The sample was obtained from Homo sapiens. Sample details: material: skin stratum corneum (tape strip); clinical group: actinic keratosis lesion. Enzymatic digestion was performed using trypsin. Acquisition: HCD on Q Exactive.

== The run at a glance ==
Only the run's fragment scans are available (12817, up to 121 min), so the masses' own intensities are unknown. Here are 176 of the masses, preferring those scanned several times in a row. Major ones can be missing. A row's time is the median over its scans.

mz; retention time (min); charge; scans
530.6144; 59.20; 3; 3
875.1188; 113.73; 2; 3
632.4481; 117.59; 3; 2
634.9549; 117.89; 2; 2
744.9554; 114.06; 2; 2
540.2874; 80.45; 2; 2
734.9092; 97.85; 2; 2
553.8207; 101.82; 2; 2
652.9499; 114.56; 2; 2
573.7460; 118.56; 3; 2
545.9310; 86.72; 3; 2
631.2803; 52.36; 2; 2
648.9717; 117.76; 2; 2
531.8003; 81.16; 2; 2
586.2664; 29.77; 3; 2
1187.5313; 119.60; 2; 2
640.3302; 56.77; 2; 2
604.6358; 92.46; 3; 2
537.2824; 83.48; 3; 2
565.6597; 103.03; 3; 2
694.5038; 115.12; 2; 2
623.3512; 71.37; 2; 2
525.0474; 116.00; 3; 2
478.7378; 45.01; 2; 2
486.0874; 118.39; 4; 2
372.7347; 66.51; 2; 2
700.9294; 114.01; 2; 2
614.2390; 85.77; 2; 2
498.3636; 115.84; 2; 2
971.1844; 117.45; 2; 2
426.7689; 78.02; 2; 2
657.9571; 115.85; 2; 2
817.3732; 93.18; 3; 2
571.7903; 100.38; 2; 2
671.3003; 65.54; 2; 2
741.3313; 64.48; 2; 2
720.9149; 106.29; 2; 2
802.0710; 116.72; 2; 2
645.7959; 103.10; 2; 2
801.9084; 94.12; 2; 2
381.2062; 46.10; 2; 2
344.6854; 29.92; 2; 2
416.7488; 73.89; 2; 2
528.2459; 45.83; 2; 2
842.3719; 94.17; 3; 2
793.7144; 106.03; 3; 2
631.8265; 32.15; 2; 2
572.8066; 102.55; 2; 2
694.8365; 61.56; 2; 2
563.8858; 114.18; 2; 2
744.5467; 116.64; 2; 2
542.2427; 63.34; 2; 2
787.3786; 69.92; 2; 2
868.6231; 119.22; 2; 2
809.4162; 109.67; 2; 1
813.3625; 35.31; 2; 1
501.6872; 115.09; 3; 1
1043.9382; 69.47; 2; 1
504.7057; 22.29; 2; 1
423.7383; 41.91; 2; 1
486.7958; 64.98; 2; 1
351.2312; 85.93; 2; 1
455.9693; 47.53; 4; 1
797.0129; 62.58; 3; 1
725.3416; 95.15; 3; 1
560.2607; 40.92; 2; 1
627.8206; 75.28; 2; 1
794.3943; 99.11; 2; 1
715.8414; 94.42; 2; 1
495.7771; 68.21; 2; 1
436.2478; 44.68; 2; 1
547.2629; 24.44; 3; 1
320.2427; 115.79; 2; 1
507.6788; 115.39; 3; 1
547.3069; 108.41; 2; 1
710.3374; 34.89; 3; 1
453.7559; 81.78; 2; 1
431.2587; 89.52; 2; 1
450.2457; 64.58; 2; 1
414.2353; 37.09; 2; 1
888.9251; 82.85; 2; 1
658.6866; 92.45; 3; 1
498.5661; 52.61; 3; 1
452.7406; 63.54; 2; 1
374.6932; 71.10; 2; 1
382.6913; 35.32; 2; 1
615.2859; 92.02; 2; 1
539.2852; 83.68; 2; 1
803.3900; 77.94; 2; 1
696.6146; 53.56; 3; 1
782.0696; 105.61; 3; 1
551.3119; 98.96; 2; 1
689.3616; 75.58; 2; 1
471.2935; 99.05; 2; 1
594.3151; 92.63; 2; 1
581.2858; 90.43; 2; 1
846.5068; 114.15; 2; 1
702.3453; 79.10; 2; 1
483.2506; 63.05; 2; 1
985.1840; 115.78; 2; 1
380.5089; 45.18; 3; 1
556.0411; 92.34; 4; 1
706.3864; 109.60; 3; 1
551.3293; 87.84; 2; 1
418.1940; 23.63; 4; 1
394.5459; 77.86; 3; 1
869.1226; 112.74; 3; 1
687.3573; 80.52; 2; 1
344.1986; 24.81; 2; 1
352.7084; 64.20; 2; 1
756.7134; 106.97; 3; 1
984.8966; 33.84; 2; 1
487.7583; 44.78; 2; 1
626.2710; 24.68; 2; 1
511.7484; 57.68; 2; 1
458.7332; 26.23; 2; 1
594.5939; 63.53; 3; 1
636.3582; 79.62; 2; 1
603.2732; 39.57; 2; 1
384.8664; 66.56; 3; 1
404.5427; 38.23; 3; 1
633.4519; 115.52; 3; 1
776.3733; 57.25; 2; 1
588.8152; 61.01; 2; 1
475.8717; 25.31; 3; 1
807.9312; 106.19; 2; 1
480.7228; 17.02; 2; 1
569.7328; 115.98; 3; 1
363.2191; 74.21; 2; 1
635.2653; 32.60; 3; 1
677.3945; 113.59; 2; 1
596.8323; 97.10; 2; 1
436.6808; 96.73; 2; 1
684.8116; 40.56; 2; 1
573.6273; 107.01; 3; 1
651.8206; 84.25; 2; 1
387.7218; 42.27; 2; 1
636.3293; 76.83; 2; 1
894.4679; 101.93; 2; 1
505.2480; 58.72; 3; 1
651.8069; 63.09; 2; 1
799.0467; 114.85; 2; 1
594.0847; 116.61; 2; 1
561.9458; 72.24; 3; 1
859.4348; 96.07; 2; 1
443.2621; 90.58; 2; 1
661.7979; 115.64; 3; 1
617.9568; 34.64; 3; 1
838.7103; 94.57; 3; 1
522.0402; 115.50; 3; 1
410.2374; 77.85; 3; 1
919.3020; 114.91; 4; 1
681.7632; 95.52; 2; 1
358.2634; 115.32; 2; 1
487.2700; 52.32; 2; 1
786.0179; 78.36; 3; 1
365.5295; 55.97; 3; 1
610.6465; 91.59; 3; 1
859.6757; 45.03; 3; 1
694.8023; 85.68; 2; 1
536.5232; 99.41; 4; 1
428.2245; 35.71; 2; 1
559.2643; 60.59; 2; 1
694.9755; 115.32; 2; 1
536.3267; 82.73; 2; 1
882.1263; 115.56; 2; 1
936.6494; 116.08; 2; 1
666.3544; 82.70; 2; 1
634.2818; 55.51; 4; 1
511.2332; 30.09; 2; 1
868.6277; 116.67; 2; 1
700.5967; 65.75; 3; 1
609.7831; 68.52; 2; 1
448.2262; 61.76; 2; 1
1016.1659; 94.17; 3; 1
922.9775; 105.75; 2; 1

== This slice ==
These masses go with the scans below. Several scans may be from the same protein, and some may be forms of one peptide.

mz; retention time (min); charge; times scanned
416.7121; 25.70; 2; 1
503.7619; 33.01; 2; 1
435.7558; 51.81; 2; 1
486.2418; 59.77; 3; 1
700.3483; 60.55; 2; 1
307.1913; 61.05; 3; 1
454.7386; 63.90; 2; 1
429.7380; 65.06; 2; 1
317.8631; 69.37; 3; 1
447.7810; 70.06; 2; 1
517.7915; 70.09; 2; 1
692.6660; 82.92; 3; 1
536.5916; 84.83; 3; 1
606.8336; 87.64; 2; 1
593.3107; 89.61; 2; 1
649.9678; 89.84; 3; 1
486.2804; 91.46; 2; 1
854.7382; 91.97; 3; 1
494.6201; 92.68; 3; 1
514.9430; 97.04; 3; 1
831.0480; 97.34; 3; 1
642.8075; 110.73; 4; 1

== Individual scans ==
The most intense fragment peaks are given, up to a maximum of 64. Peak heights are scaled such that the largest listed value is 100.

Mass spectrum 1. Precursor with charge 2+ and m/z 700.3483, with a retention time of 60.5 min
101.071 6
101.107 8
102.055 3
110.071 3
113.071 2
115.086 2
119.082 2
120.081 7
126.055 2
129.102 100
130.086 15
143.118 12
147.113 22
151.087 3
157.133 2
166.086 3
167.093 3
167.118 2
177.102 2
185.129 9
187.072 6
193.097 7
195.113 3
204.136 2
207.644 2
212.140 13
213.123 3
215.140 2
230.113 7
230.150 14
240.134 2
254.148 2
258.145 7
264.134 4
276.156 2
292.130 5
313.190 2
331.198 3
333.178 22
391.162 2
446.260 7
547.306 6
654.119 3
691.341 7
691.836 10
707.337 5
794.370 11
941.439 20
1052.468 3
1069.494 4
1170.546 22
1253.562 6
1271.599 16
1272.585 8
Fragment ions:
147.113 y1
276.156 y2
333.178 y3
446.260 y4
547.306 y5
707.337 y6
794.370 y7
941.439 y8
1069.494 y9
1170.546 y10
1271.599 y11
230.150 b2
331.198 b3
1253.562 b11
129.102 y1-H2O
130.086 y1-NH3
258.145 y2-H2O
1052.468 y9-NH3
212.140 b2-H2O
213.123 b2-NH3
313.190 b3-H2O
101.107 a1
691.341 prec-H2O++
691.836 prec-NH3++
187.072 internal GE
215.140 internal TL
230.113 internal TQ
101.071 Q immonium
102.055 E immonium
120.081 F immonium
ID: KTTQFSC[Carbamidomethyl]TLGEK
Probability: 0.99
Alternative assignments: nothing close
Source protein: Fatty acid-binding protein 5 (FABP5, Q01469)

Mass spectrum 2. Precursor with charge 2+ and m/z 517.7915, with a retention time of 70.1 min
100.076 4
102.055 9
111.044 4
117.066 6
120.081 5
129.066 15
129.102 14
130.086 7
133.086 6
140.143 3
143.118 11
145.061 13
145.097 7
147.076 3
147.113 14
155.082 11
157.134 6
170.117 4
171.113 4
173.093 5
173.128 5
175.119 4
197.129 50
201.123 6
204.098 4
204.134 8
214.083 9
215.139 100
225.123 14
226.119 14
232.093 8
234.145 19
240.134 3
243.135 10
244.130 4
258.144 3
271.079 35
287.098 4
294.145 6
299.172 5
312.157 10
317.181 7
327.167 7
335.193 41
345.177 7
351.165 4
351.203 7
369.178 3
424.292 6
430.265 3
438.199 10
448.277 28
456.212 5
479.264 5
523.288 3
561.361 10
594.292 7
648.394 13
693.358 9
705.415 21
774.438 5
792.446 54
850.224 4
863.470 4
Fragment ions:
147.113 y1
234.145 y2
335.193 y3
448.277 y4
561.361 y5
648.394 y6
705.415 y7
792.446 y8
243.135 b2
129.102 y1-H2O
130.086 y1-NH3
317.181 y3-H2O
430.265 y4-H2O
774.438 y8-H2O
225.123 b2-H2O
312.157 b3-H2O
369.178 b4-H2O
456.212 b5-H2O
102.055 a1
215.139 a2
117.066 internal SG-CO
145.061 internal SG
173.128 internal IS-CO
201.123 internal IS
214.083 internal SGS-H2O
232.093 internal SGS
240.134 internal ISG-H2O
258.144 internal ISG
345.177 internal ISGS
ID: EISGSIITSK
Probability: 0.99
Alternative assignments: nothing close
Source protein: Desmocollin-3 (DSC3, Q14574)

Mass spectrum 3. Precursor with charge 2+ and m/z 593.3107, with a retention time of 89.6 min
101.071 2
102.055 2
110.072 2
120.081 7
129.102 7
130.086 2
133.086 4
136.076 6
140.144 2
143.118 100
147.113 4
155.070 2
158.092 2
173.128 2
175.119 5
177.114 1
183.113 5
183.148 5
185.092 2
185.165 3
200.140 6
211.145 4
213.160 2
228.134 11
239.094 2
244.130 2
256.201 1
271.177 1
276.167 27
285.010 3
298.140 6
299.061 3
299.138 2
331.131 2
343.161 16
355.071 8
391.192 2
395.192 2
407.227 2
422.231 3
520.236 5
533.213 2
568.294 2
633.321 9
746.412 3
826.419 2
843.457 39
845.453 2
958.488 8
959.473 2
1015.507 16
Fragment ions:
175.119 y1
276.167 y2
391.192 y3
520.236 y4
633.321 y5
843.457 y7
422.231 y7++
958.488 y8
1015.507 y9
228.134 b2
343.161 b3
158.092 y1-NH3
143.118 a1
200.140 a2
183.148 internal PL-CO
211.145 internal PL
568.294 internal PLLED
102.055 E immonium
ID: [Carbamidomethyl]-IGDPLLEDTR
Probability: 0.90
Alternative assignments: nothing close
Source protein: 4-trimethylaminobutyraldehyde dehydrogenase (ALDH9A1, P49189)

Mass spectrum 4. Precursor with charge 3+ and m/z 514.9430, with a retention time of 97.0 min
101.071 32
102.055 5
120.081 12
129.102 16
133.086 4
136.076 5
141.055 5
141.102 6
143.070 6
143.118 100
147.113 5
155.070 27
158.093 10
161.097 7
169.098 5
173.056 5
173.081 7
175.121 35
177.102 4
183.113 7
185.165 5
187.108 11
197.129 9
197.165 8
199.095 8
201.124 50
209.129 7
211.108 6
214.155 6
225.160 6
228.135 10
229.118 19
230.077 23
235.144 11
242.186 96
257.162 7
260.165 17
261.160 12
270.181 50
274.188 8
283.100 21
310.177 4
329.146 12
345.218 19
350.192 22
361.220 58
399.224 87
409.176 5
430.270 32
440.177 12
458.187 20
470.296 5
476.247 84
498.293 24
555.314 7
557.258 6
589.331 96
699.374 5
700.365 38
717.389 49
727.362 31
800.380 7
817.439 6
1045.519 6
Fragment ions:
175.121 y1
274.188 y2
361.220 y3
476.247 y4
589.331 y5
717.389 y6
1045.519 y10
270.181 b2
399.224 b3
498.293 b4
555.314 b5
727.362 b7
158.093 y1-NH3
257.162 y2-NH3
699.374 y6-H2O
700.365 y6-NH3
350.192 y6-H2O++
143.118 a1
242.186 a2
470.296 a4
169.098 internal SV-H2O
173.056 internal GD
187.108 internal SV
201.124 internal VE-CO
211.108 internal VE-H2O
228.135 internal VQ
229.118 internal VE
230.077 internal GGD
329.146 internal VGGD
101.071 Q immonium
102.055 E immonium
ID: [Carbamidomethyl]-LVEVGGDVQLDSVR
Probability: 0.70
Alternative assignments: nothing close
Source protein: Galectin-7 (LGALS7, P47929), if the peptide is right

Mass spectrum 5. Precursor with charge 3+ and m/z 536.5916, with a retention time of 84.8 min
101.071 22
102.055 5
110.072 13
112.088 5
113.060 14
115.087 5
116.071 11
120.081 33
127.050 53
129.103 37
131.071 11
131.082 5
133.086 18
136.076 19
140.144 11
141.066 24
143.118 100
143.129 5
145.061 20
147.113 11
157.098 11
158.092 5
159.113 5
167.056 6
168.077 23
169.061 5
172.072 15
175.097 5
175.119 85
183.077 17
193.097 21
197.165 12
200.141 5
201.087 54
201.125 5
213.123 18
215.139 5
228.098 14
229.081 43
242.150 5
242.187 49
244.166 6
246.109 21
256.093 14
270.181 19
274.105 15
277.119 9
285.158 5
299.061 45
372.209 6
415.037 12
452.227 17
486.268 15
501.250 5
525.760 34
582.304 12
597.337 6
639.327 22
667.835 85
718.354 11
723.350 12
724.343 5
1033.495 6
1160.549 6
Fragment ions:
175.119 y1
486.268 y4
372.209 y6++
452.227 y7++
525.760 y8++
582.304 y9++
639.327 y10++
667.835 y11++
718.354 y12++
274.105 b2
158.092 y1-NH3
1033.495 y8-NH3
256.093 b2-H2O
145.061 a1
246.109 a2
285.158 internal GNL
112.088 R-NH3 immonium
120.081 F immonium
ID: [Carbamidomethyl]-DTGNLFC[Carbamidomethyl]TRPVDR
Probability: 0.70
Alternative assignments: D[Carbamidomethyl]TGNLFC[Carbamidomethyl]TRPVDR (0.15)
Source protein: Desmocollin-3 (DSC3, Q14574)

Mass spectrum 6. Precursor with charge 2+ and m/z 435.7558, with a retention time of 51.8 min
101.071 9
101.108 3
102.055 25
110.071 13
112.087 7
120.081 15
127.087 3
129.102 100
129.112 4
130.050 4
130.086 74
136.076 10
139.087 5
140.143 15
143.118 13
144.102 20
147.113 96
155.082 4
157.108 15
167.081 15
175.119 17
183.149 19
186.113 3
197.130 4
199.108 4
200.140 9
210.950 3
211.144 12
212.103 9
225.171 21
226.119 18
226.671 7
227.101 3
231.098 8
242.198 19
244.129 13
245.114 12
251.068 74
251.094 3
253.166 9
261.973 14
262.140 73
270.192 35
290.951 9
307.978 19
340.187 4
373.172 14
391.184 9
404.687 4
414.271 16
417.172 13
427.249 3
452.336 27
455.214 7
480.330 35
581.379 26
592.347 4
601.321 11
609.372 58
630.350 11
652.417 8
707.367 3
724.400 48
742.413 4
Fragment ions:
147.113 y1
262.140 y2
391.184 y3
601.321 y5
270.192 b2
480.330 b4
609.372 b5
724.400 b6
129.102 y1-H2O
130.086 y1-NH3
244.129 y2-H2O
245.114 y2-NH3
373.172 y3-H2O
253.166 b2-NH3
592.347 b5-NH3
707.367 b6-NH3
129.112 a1
242.198 a2
452.336 a4
581.379 a5
183.149 internal IP-CO
211.144 internal IP
340.187 internal PIE
455.214 internal PIED
101.108 K immonium
102.055 E immonium
112.087 R-NH3 immonium
ID: RIPIEDK
Probability: 0.95
Alternative assignments: nothing close
Source protein: Desmocollin-3 (DSC3, Q14574)

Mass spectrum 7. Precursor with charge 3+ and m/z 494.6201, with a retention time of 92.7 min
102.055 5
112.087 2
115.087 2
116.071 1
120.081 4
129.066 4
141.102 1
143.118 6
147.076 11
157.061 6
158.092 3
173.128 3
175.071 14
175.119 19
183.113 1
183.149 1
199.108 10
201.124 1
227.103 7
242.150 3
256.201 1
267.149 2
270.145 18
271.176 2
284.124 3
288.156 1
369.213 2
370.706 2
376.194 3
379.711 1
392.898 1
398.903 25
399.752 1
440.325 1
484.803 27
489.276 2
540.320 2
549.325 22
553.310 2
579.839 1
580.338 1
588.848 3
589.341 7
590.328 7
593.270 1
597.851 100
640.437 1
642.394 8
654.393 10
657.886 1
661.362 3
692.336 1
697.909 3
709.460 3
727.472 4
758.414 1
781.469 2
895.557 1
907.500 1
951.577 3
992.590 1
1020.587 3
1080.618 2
Fragment ions:
175.119 y1
642.394 y6
399.752 y7++
484.803 y9++
549.325 y10++
597.851 y11++
398.903 y11+++
654.393 y12++
697.909 y13++
175.071 b2
288.156 b3
158.092 y1-NH3
271.176 y2-NH3
781.469 y7-NH3
951.577 y9-NH3
1080.618 y10-NH3
540.320 y10-H2O++
588.848 y11-H2O++
589.341 y11-NH3++
157.061 b2-H2O
270.145 b3-H2O
147.076 a2
173.128 internal SL-CO
183.113 internal SL-H2O
199.108 internal PE-CO
201.124 internal SL
227.103 internal PE
284.124 internal PEG
553.310 internal PEGIR
102.055 E immonium
112.087 R-NH3 immonium
ID: SSLPEGIRPGTVLR
Probability: 0.99
Alternative assignments: nothing close
Source protein: Galectin-7 (LGALS7, P47929)

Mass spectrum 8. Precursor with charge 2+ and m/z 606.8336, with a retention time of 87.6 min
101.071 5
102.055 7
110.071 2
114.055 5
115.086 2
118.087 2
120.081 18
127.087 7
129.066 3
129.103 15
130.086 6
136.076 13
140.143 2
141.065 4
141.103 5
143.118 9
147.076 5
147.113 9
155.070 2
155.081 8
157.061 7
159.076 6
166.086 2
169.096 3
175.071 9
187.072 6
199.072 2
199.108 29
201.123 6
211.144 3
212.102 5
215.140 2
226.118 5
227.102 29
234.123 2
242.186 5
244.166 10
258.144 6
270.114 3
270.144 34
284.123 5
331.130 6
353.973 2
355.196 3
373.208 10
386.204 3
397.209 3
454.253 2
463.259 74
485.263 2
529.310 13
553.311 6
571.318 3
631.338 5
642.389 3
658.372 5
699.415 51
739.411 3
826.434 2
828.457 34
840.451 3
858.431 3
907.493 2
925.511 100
Against scan 7, this peptide measures about 269.19 Da lighter. Shared peaks include scan 7's b2. Shifted by that mass, divided by the ion's charge: scan 7's y6 to 373.208 (y4 here), y11++ to 463.259 (y9++ here).
Fragment ions:
118.087 y1
373.208 y4
529.310 y5
642.389 y6
699.415 y7
828.457 y8
925.511 y9
463.259 y9++
175.071 b2
840.451 b8
201.123 y2-H2O
258.144 y3-H2O
355.196 y4-H2O
907.493 y9-H2O
454.253 y9-H2O++
157.061 b2-H2O
270.144 b3-H2O
147.076 a2
127.087 internal PG-CO
141.065 internal GT-H2O
155.081 internal PG
159.076 internal GT
187.072 internal EG
199.108 internal PE-CO
211.144 internal LP
227.102 internal PE
284.123 internal PEG
397.209 internal LPEG
553.311 internal PEGIR
102.055 E immonium
ID: SSLPEGIRPGTV
Probability: 0.99
Alternative assignments: nothing close
Source protein: Galectin-7 (LGALS7, P47929)

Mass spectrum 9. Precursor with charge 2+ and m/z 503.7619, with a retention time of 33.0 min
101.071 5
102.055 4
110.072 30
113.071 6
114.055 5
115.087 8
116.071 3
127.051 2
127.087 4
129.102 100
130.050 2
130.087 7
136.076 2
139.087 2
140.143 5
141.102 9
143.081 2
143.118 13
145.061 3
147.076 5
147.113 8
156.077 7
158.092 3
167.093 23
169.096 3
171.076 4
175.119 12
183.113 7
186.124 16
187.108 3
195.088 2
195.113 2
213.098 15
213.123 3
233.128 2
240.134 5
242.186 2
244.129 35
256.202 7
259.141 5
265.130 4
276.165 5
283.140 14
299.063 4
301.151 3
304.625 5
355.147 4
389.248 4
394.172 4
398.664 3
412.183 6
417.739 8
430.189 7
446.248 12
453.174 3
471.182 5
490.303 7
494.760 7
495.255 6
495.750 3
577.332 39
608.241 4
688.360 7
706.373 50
Fragment ions:
175.119 y1
276.165 y2
389.248 y3
490.303 y4
577.332 y5
706.373 y6
417.739 y7++
446.248 y8++
301.151 b3
430.189 b4
158.092 y1-NH3
259.141 y2-NH3
688.360 y6-H2O
283.140 b3-H2O
412.183 b4-H2O
145.061 a2
494.760 prec-H2O++
495.255 prec-NH3++
102.055 E immonium
ID: DGKESTITR
Probability: 0.99
Alternative assignments: nothing close
Source protein: Fatty acid-binding protein 5 (FABP5, Q01469) (or a close relative)

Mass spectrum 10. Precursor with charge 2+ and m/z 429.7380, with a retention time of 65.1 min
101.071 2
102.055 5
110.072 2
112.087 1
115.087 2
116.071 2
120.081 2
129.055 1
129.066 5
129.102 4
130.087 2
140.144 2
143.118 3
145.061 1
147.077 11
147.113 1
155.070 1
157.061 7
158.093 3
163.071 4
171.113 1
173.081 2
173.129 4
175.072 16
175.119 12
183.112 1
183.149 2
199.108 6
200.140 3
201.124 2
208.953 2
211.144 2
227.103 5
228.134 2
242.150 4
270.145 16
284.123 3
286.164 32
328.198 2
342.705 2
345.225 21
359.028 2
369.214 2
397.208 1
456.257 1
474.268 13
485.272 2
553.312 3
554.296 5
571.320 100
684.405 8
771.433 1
Compared with scan 8, the neutral mass is about 354.19 Da lighter. The peaks in common include that scan's b2. Moved by the same mass, divided by the ion's charge: scan 8's y5 to 175.119 (y1 here), y7 to 345.225 (y3 here), y8 to 474.268 (y4 here), y9 to 571.320 (y5 here), y9++ to 286.164 (y5++ here).
Fragment ions:
175.119 y1
345.225 y3
474.268 y4
571.320 y5
286.164 y5++
684.405 y6
342.705 y6++
771.433 y7
175.072 b2
158.093 y1-NH3
328.198 y3-NH3
456.257 y4-H2O
553.312 y5-H2O
554.296 y5-NH3
157.061 b2-H2O
270.145 b3-H2O
147.077 a2
143.118 internal GI-CO
171.113 internal GI
173.129 internal SL-CO
183.112 internal SL-H2O
183.149 internal LP-CO
199.108 internal PE-CO
201.124 internal SL
211.144 internal LP
227.103 internal PE
284.123 internal PEG
397.208 internal LPEG
102.055 E immonium
112.087 R-NH3 immonium
ID: SSLPEGIR
Probability: 0.99
Alternative assignments: nothing close
Source protein: Galectin-7 (LGALS7, P47929)

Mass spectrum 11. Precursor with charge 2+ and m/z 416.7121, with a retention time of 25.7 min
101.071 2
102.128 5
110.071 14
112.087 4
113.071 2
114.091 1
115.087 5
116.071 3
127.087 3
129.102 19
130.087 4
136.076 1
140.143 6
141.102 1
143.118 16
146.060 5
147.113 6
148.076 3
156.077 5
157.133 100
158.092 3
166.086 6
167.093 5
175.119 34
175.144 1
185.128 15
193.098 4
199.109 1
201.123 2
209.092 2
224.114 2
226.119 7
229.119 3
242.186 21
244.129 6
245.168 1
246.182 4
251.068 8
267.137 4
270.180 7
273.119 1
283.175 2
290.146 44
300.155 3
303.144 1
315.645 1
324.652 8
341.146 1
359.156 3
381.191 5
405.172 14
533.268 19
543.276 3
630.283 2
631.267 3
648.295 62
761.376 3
Fragment ions:
175.119 y1
290.146 y2
405.172 y3
533.268 y4
267.137 y4++
648.295 y5
324.652 y5++
761.376 y6
381.191 y6++
185.128 b2
300.155 b3
543.276 b5
158.092 y1-NH3
273.119 y2-NH3
630.283 y5-H2O
631.267 y5-NH3
315.645 y5-H2O++
157.133 a2
201.123 internal ID-CO
229.119 internal ID
244.129 internal DK
359.156 internal DKD
112.087 R-NH3 immonium
ID: AIDKDDR
Probability: 0.99
Alternative assignments: nothing close
Source protein: Desmocollin-3 (DSC3, Q14574)

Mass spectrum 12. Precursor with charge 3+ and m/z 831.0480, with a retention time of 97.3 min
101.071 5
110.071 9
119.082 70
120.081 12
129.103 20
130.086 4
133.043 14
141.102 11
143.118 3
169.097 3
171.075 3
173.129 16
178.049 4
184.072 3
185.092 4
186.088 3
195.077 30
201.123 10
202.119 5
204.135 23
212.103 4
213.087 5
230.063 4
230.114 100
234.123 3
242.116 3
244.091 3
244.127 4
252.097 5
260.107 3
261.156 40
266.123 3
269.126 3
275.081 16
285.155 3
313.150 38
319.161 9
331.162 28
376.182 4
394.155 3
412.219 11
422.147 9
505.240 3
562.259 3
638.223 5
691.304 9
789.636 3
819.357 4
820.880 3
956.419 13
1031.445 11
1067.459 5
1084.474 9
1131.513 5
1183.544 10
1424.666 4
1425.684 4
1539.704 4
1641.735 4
Fragment ions:
204.135 y2
319.161 y3
505.240 y4
691.304 y5
819.357 y6
956.419 y7
1084.474 y8
1183.544 y9
1424.666 y12
1539.704 y13
820.880 y14++
1031.445 y17++
1131.513 y19++
230.114 b2
331.162 b3
1067.459 b9
129.103 y1-H2O
130.086 y1-NH3
212.103 b2-H2O
213.087 b2-NH3
313.150 b3-H2O
412.219 b4-H2O
202.119 a2
173.129 internal TV-CO
201.123 internal TV
244.091 internal DGA
260.107 internal VC[Carbamidomethyl]
266.123 internal QH
275.081 internal C[Carbamidomethyl]N
422.147 internal C[Carbamidomethyl]NF
101.071 Q immonium
110.071 H immonium
120.081 F immonium
133.043 C(cam) immonium
ID: TQTVC[Carbamidomethyl]NFTDGALVQHQE[Carbamidomethyl]WDGK
Probability: 0.50
Alternative assignments: TQTVC[Carbamidomethyl]NFTDGALVQHQEWD[Carbamidomethyl]GK (0.20)
Source protein: Fatty acid-binding protein 5 (FABP5, Q01469) (or a close relative), if the peptide is right

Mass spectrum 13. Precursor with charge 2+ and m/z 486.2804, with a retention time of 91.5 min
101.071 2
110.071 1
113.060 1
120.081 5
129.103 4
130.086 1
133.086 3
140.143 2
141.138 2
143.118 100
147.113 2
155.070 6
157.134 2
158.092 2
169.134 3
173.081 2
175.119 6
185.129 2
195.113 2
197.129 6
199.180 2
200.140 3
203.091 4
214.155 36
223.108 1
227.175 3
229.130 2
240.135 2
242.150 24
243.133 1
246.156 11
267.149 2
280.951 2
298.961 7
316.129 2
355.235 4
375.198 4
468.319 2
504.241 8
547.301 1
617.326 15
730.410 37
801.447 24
Fragment ions:
175.119 y1
246.156 y2
375.198 y3
504.241 y4
617.326 y5
730.410 y6
801.447 y7
242.150 b2
355.235 b3
468.319 b4
158.092 y1-NH3
229.130 y2-NH3
143.118 a1
214.155 a2
157.134 internal AL-CO
185.129 internal AL
199.180 internal LL-CO
227.175 internal LL
243.133 internal LE
ID: [Carbamidomethyl]-IALLEEAR
Probability: 0.85
Alternative assignments: nothing close
Source protein: Ezrin (EZR, P15311) (or a close relative)

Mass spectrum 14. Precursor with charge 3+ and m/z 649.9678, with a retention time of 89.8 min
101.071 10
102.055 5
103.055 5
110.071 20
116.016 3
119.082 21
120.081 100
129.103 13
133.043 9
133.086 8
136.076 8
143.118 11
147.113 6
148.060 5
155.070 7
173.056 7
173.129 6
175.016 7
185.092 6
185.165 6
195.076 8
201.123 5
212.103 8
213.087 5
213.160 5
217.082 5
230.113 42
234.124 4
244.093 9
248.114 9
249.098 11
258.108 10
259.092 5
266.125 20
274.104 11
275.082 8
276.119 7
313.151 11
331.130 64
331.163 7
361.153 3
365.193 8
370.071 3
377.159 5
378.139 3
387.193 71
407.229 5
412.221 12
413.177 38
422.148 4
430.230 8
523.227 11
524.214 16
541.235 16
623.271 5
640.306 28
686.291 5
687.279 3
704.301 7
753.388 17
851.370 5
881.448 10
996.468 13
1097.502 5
Fragment ions:
148.060 y1
276.119 y2
413.177 y3
541.235 y4
640.306 y5
753.388 y6
881.448 y8
996.468 y9
230.113 b2
331.163 b3
430.230 b4
704.301 b6
851.370 b7
258.108 y2-H2O
259.092 y2-NH3
523.227 y4-H2O
524.214 y4-NH3
623.271 y5-NH3
212.103 b2-H2O
213.087 b2-NH3
313.151 b3-H2O
412.221 b4-H2O
686.291 b6-H2O
687.279 b6-NH3
173.056 internal DG
173.129 internal TV-CO
185.165 internal LV-CO
201.123 internal TV
213.160 internal LV
217.082 internal TD
244.093 internal DGA
266.125 internal QH
274.104 internal TDG
275.082 internal C[Carbamidomethyl]N
361.153 internal TVC[Carbamidomethyl]
365.193 internal VQH
422.148 internal C[Carbamidomethyl]NF
101.071 Q immonium
102.055 E immonium
110.071 H immonium
120.081 F immonium
133.043 C(cam) immonium
ID: TQTVC[Carbamidomethyl]NFTDGALVQHQE
Probability: 0.99
Alternative assignments: nothing close
Source protein: Fatty acid-binding protein 5 (FABP5, Q01469) (or a close relative)

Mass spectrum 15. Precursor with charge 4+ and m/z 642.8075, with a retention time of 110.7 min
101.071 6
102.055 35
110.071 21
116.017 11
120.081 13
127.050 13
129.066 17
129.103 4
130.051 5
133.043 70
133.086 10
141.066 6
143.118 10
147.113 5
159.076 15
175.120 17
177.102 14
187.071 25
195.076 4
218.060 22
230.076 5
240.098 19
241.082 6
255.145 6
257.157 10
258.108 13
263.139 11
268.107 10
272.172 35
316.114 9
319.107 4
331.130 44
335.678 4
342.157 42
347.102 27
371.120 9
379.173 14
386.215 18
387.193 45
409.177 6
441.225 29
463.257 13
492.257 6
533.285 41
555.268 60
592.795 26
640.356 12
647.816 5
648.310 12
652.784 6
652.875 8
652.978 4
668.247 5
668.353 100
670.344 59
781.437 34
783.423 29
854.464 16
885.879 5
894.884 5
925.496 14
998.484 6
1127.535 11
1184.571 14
Fragment ions:
175.120 y1
272.172 y2
386.215 y3
533.285 y4
670.344 y5
335.678 y5++
783.423 y6
854.464 y7
925.496 y8
463.257 y8++
592.795 y11++
342.157 b2
441.225 b3
555.268 b4
668.353 b5
781.437 b6
998.484 b8
1127.535 b9
255.145 y2-NH3
647.816 y12-H2O++
648.310 y12-NH3++
885.879 y16-NH3++
177.102 a1
640.356 a5
159.076 internal GE-CO
187.071 internal GE
218.060 internal C[Carbamidomethyl]G
240.098 internal EQ-H2O
258.108 internal EQ
316.114 internal GEE
347.102 internal C[Carbamidomethyl]GE
101.071 Q immonium
102.055 E immonium
110.071 H immonium
120.081 F immonium
133.043 C(cam) immonium
ID: [Carbamidomethyl]-FHVNLLC[Carbamidomethyl]GEEQGSDAALHFNPR
Probability: 0.65
Alternative assignments: FH[Carbamidomethyl]VNLLC[Carbamidomethyl]GEEQGSDAALHFNPR (0.05)
Source protein: Galectin-7 (LGALS7, P47929), if the peptide is right

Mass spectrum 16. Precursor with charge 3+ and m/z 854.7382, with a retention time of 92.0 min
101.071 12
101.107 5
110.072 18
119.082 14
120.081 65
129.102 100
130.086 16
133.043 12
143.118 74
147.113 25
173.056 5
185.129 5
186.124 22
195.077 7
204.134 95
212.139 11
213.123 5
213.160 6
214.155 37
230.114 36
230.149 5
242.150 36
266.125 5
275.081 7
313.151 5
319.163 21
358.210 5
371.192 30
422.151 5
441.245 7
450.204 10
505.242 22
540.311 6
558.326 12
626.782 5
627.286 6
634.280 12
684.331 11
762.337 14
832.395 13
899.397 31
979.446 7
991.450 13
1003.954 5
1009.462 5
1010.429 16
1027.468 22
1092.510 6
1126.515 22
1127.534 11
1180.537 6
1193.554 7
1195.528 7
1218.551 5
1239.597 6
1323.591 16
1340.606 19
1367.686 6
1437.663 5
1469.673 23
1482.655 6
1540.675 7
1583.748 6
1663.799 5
Fragment ions:
147.113 y1
204.134 y2
319.163 y3
505.242 y4
634.280 y5
762.337 y6
899.397 y7
450.204 y7++
1027.468 y8
1126.515 y9
1239.597 y10
1367.686 y12
684.331 y12++
1583.748 y14
230.149 b2
358.210 b3
558.326 b5
832.395 b7
1195.528 b10
626.782 b11++
1323.591 b12
1663.799 b15
129.102 y1-H2O
130.086 y1-NH3
186.124 y2-H2O
1009.462 y8-H2O
1010.429 y8-NH3
212.139 b2-H2O
213.123 b2-NH3
441.245 b4-H2O
540.311 b5-H2O
101.107 a1
173.056 internal DG
185.129 internal AL
213.160 internal LV
230.114 internal TQ
242.150 internal GAL
266.125 internal QH
275.081 internal C[Carbamidomethyl]N
101.071 Q immonium
110.072 H immonium
120.081 F immonium
133.043 C(cam) immonium
627.286 b11++ isotope
ID: KTQTVC[Carbamidomethyl]NFTDGALVQHQEWDGK
Probability: 0.99
Alternative assignments: nothing close
Source protein: Fatty acid-binding protein 5 (FABP5, Q01469)

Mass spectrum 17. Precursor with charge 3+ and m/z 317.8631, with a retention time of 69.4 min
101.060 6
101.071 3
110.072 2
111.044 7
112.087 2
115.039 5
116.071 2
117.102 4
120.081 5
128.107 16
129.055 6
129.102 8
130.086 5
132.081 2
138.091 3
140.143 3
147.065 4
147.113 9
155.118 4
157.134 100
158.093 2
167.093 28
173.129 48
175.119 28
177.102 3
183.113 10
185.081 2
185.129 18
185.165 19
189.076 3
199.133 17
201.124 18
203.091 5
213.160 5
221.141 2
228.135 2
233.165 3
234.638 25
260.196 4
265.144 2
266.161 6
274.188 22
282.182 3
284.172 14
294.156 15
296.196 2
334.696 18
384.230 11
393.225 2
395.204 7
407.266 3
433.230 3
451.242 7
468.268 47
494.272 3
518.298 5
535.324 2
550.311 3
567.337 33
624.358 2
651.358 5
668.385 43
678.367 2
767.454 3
Fragment ions:
175.119 y1
274.188 y2
468.268 y3
234.638 y3++
567.337 y4
284.172 y4++
668.385 y5
334.696 y5++
767.454 y6
384.230 y6++
185.129 b2
158.093 y1-NH3
451.242 y3-NH3
550.311 y4-NH3
651.358 y5-NH3
157.134 a2
173.129 internal VT-CO
183.113 internal VT-H2O
185.165 internal LV-CO
201.124 internal VT
213.160 internal LV
266.161 internal VH[Carbamidomethyl]-CO
294.156 internal VH[Carbamidomethyl]
393.225 internal VH[Carbamidomethyl]V
395.204 internal TVH[Carbamidomethyl]
494.272 internal VTVH[Carbamidomethyl]
110.072 H immonium
112.087 R-NH3 immonium
ID: ALVTVH[Carbamidomethyl]VR
Probability: 0.90
Alternative assignments: nothing close
Source protein: Desmocollin-3 (DSC3, Q14574)

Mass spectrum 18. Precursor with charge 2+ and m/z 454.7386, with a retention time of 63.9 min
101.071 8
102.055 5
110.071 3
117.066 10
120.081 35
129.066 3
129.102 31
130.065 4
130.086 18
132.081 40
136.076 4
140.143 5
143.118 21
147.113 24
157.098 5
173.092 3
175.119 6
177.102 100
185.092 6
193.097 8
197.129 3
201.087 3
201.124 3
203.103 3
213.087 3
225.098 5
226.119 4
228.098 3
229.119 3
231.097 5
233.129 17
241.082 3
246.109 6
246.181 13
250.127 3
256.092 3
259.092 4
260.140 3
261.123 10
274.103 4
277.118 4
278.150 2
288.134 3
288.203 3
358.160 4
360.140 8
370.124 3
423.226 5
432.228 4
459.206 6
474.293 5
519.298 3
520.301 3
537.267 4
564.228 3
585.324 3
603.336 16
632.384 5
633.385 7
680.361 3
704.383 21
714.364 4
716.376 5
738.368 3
Fragment ions:
147.113 y1
246.181 y2
474.293 y4
603.336 y5
704.383 y6
564.228 b4
129.102 y1-H2O
130.086 y1-NH3
585.324 y5-H2O
288.134 b2-H2O
177.102 a1
278.150 a2
201.124 internal EV-CO
203.103 internal TE-CO
213.087 internal TE-H2O
229.119 internal EV
231.097 internal TE
241.082 internal EE-H2O
259.092 internal EE
358.160 internal EEV
360.140 internal TEE
459.206 internal TEEV
102.055 E immonium
120.081 F immonium
ID: [Carbamidomethyl]-FTEEVVK
Probability: 0.85
Alternative assignments: nothing close
Source protein: 4-trimethylaminobutyraldehyde dehydrogenase (ALDH9A1, P49189)

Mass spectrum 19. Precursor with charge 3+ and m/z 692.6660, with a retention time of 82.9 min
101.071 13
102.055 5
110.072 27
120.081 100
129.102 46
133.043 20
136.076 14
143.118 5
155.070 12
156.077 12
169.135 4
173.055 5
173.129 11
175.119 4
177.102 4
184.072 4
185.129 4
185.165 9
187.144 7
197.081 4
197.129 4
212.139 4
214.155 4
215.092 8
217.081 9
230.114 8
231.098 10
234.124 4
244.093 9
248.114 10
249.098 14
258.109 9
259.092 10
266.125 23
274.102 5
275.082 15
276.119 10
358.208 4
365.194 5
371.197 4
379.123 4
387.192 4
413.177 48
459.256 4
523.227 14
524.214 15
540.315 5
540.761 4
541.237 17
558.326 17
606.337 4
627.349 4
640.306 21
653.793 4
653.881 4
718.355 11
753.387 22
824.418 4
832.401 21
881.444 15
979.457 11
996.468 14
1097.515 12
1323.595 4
Against scan 14, the neutral mass is about 128.09 Da heavier. Shared peaks include scan 14's y2, y3, y4, y5, y6, y8 and y9. Shifted by that mass: scan 14's b2 to 358.208 (b3 here), b3 to 459.256 (b4 here), b4 to 558.326 (b5 here), b6 to 832.401 (b7 here), b7 to 979.457 (b8 here).
Fragment ions:
276.119 y2
413.177 y3
541.237 y4
640.306 y5
753.387 y6
824.418 y7
881.444 y8
996.468 y9
1097.515 y10
358.208 b3
459.256 b4
558.326 b5
718.355 b6
832.401 b7
979.457 b8
540.761 b9++
1323.595 b12
258.109 y2-H2O
259.092 y2-NH3
523.227 y4-H2O
524.214 y4-NH3
212.139 b2-H2O
540.315 b5-H2O
653.793 b12-NH3++
173.055 internal DG
185.129 internal AL
217.081 internal TD
230.114 internal TQ
244.093 internal DGA
266.125 internal QH
274.102 internal TDG
275.082 internal C[Carbamidomethyl]N
365.194 internal VQH
101.071 Q immonium
102.055 E immonium
110.072 H immonium
120.081 F immonium
133.043 C(cam) immonium
ID: KTQTVC[Carbamidomethyl]NFTDGALVQHQE
Probability: 0.99
Alternative assignments: nothing close
Source protein: Fatty acid-binding protein 5 (FABP5, Q01469)

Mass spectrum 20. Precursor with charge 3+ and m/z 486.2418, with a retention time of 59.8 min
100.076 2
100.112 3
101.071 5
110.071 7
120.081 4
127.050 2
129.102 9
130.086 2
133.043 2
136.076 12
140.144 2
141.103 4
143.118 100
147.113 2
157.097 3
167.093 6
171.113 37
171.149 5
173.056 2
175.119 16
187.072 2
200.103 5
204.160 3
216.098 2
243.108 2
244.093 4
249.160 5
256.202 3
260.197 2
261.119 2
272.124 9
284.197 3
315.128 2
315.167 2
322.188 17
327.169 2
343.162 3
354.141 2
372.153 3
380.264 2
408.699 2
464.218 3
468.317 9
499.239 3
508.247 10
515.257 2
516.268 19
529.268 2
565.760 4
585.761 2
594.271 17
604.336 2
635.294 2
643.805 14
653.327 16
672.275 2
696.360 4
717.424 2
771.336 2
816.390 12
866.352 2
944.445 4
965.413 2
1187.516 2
Fragment ions:
175.119 y1
322.188 y2
516.268 y3
653.327 y4
327.169 y4++
816.390 y5
408.699 y5++
944.445 y6
508.247 y7++
565.760 y8++
594.271 y9++
643.805 y10++
171.113 b2
499.239 y3-NH3
464.218 y6-NH3++
585.761 y9-NH3++
635.294 y10-NH3++
143.118 a2
129.102 internal VG-CO
157.097 internal VG
173.056 internal GD
187.072 internal DA
200.103 internal AQ
244.093 internal GDA
272.124 internal VGD
315.128 internal DAQ
343.162 internal VGDA
372.153 internal GDAQ
101.071 Q immonium
110.071 H immonium
120.081 F immonium
136.076 Y immonium
ID: AVVGDAQYHH[Carbamidomethyl]FR
Probability: 0.90
Alternative assignments: nothing close
Source protein: Galectin-7 (LGALS7, P47929)

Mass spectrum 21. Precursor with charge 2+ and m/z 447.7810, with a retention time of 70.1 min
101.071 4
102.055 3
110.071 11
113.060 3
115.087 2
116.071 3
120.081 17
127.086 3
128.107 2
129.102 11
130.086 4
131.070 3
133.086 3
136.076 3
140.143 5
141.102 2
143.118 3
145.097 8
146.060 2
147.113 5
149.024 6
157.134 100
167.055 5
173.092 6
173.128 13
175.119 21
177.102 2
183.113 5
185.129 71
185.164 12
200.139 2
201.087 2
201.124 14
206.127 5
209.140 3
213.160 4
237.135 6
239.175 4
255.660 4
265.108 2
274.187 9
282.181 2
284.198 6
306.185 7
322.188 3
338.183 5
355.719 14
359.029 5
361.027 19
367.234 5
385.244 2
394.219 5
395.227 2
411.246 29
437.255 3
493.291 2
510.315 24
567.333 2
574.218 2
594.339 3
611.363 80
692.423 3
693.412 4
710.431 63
Relative to scan 17, this peptide measures about 57.02 Da lighter. The peaks in common include scan 17's b2, y1 and y2. Moved by the same mass, divided by the ion's charge: scan 17's y3 to 411.246, y4 to 510.315, y4++ to 255.660, y5 to 611.363, y5++ to 306.185.
Fragment ions:
175.119 y1
274.187 y2
411.246 y3
510.315 y4
255.660 y4++
611.363 y5
306.185 y5++
710.431 y6
355.719 y6++
185.129 b2
284.198 b3
385.244 b4
394.219 y3-NH3
493.291 y4-NH3
594.339 y5-NH3
692.423 y6-H2O
367.234 b4-H2O
157.134 a2
173.128 internal VT-CO
183.113 internal VT-H2O
185.164 internal LV-CO
201.124 internal VT
209.140 internal VH-CO
213.160 internal LV
237.135 internal VH
338.183 internal TVH
110.071 H immonium
ID: ALVTVHVR
Probability: 0.99
Alternative assignments: nothing close
Source protein: Desmocollin-3 (DSC3, Q14574)

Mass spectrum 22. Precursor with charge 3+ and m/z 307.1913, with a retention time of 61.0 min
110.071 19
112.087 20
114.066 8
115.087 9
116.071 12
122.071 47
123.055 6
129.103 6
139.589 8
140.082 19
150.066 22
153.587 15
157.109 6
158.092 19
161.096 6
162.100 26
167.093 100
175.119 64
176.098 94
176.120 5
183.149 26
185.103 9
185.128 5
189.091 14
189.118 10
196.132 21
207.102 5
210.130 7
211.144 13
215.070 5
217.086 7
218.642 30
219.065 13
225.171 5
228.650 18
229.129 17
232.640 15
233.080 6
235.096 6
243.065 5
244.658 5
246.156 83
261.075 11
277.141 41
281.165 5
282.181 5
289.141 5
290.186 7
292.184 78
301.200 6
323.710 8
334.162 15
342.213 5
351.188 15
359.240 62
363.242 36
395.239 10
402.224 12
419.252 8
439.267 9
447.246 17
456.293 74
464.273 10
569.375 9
Fragment ions:
175.119 y1
246.156 y2
359.240 y3
456.293 y4
228.650 y4++
569.375 y5
363.242 y6++
351.188 b2
176.098 b2++
464.273 b3
232.640 b3++
281.165 b4++
157.109 y1-H2O
158.092 y1-NH3
229.129 y2-NH3
342.213 y3-NH3
439.267 y4-NH3
334.162 b2-NH3
447.246 b3-NH3
167.093 a1
183.149 internal LP-CO
185.128 internal LA
211.144 internal LP
282.181 internal PLA
110.071 H immonium
112.087 R-NH3 immonium
176.120 y1 isotope
ID: [Carbamidomethyl]-HRLPLAR
Probability: 0.90
Alternative assignments: nothing close
Source protein: Galectin-7 (LGALS7, P47929)

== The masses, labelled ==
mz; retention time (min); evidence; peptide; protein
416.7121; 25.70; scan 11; AIDKDDR; DSC3
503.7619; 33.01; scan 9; DGKESTITR; FABP5 (or a close relative)
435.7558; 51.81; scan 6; RIPIEDK; DSC3
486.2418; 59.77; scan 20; AVVGDAQYHH[Carbamidomethyl]FR; LGALS7
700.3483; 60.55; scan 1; KTTQFSC[Carbamidomethyl]TLGEK; FABP5
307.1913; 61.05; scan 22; [Carbamidomethyl]-HRLPLAR; LGALS7
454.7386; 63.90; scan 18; [Carbamidomethyl]-FTEEVVK; ALDH9A1
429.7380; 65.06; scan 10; SSLPEGIR; LGALS7
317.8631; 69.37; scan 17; ALVTVH[Carbamidomethyl]VR; DSC3
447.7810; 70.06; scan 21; ALVTVHVR; DSC3
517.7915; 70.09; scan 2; EISGSIITSK; DSC3
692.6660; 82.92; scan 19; KTQTVC[Carbamidomethyl]NFTDGALVQHQE; FABP5
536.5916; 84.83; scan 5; [Carbamidomethyl]-DTGNLFC[Carbamidomethyl]TRPVDR (site uncertain); DSC3
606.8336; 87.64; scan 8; SSLPEGIRPGTV; LGALS7
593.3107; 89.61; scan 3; [Carbamidomethyl]-IGDPLLEDTR; ALDH9A1
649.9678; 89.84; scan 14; TQTVC[Carbamidomethyl]NFTDGALVQHQE; FABP5 (or a close relative)
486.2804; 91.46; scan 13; [Carbamidomethyl]-IALLEEAR; EZR (or a close relative)
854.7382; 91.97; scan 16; KTQTVC[Carbamidomethyl]NFTDGALVQHQEWDGK; FABP5
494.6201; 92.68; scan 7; SSLPEGIRPGTVLR; LGALS7
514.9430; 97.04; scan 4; [Carbamidomethyl]-LVEVGGDVQLDSVR (uncertain); LGALS7, if the peptide is right
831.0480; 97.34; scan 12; TQTVC[Carbamidomethyl]NFTDGALVQHQE[Carbamidomethyl]WDGK (uncertain); FABP5 (or a close relative), if the peptide is right
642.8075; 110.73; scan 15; [Carbamidomethyl]-FHVNLLC[Carbamidomethyl]GEEQGSDAALHFNPR (uncertain); LGALS7, if the peptide is right

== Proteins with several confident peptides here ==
- Scans 1, 9, 14, 16 and 19: 5 peptides of Fatty acid-binding protein 5 (FABP5, Q01469). These scans cover residues 61-72 and 82-109 of its 135 residues. 2 of the peptides could also come from a close relative. Scan 12 may belong here too.
- Scans 2, 5, 6, 11, 17 and 21: 5 peptides of Desmocollin-3 (DSC3, Q14574). These scans cover residues 191-203, 375-381, 456-463, 522-531 and 551-557 of its 896 residues.
- Scans 3 and 18: 2 peptides of 4-trimethylaminobutyraldehyde dehydrogenase (ALDH9A1, P49189). These scans cover residues 304-310 and 317-326 of its 494 residues.
- Scans 7, 8, 10, 20 and 22: 5 peptides of Galectin-7 (LGALS7, P47929). These scans cover residues 8-21 and 100-118 of its 136 residues. Scans 4 and 15 may belong here too.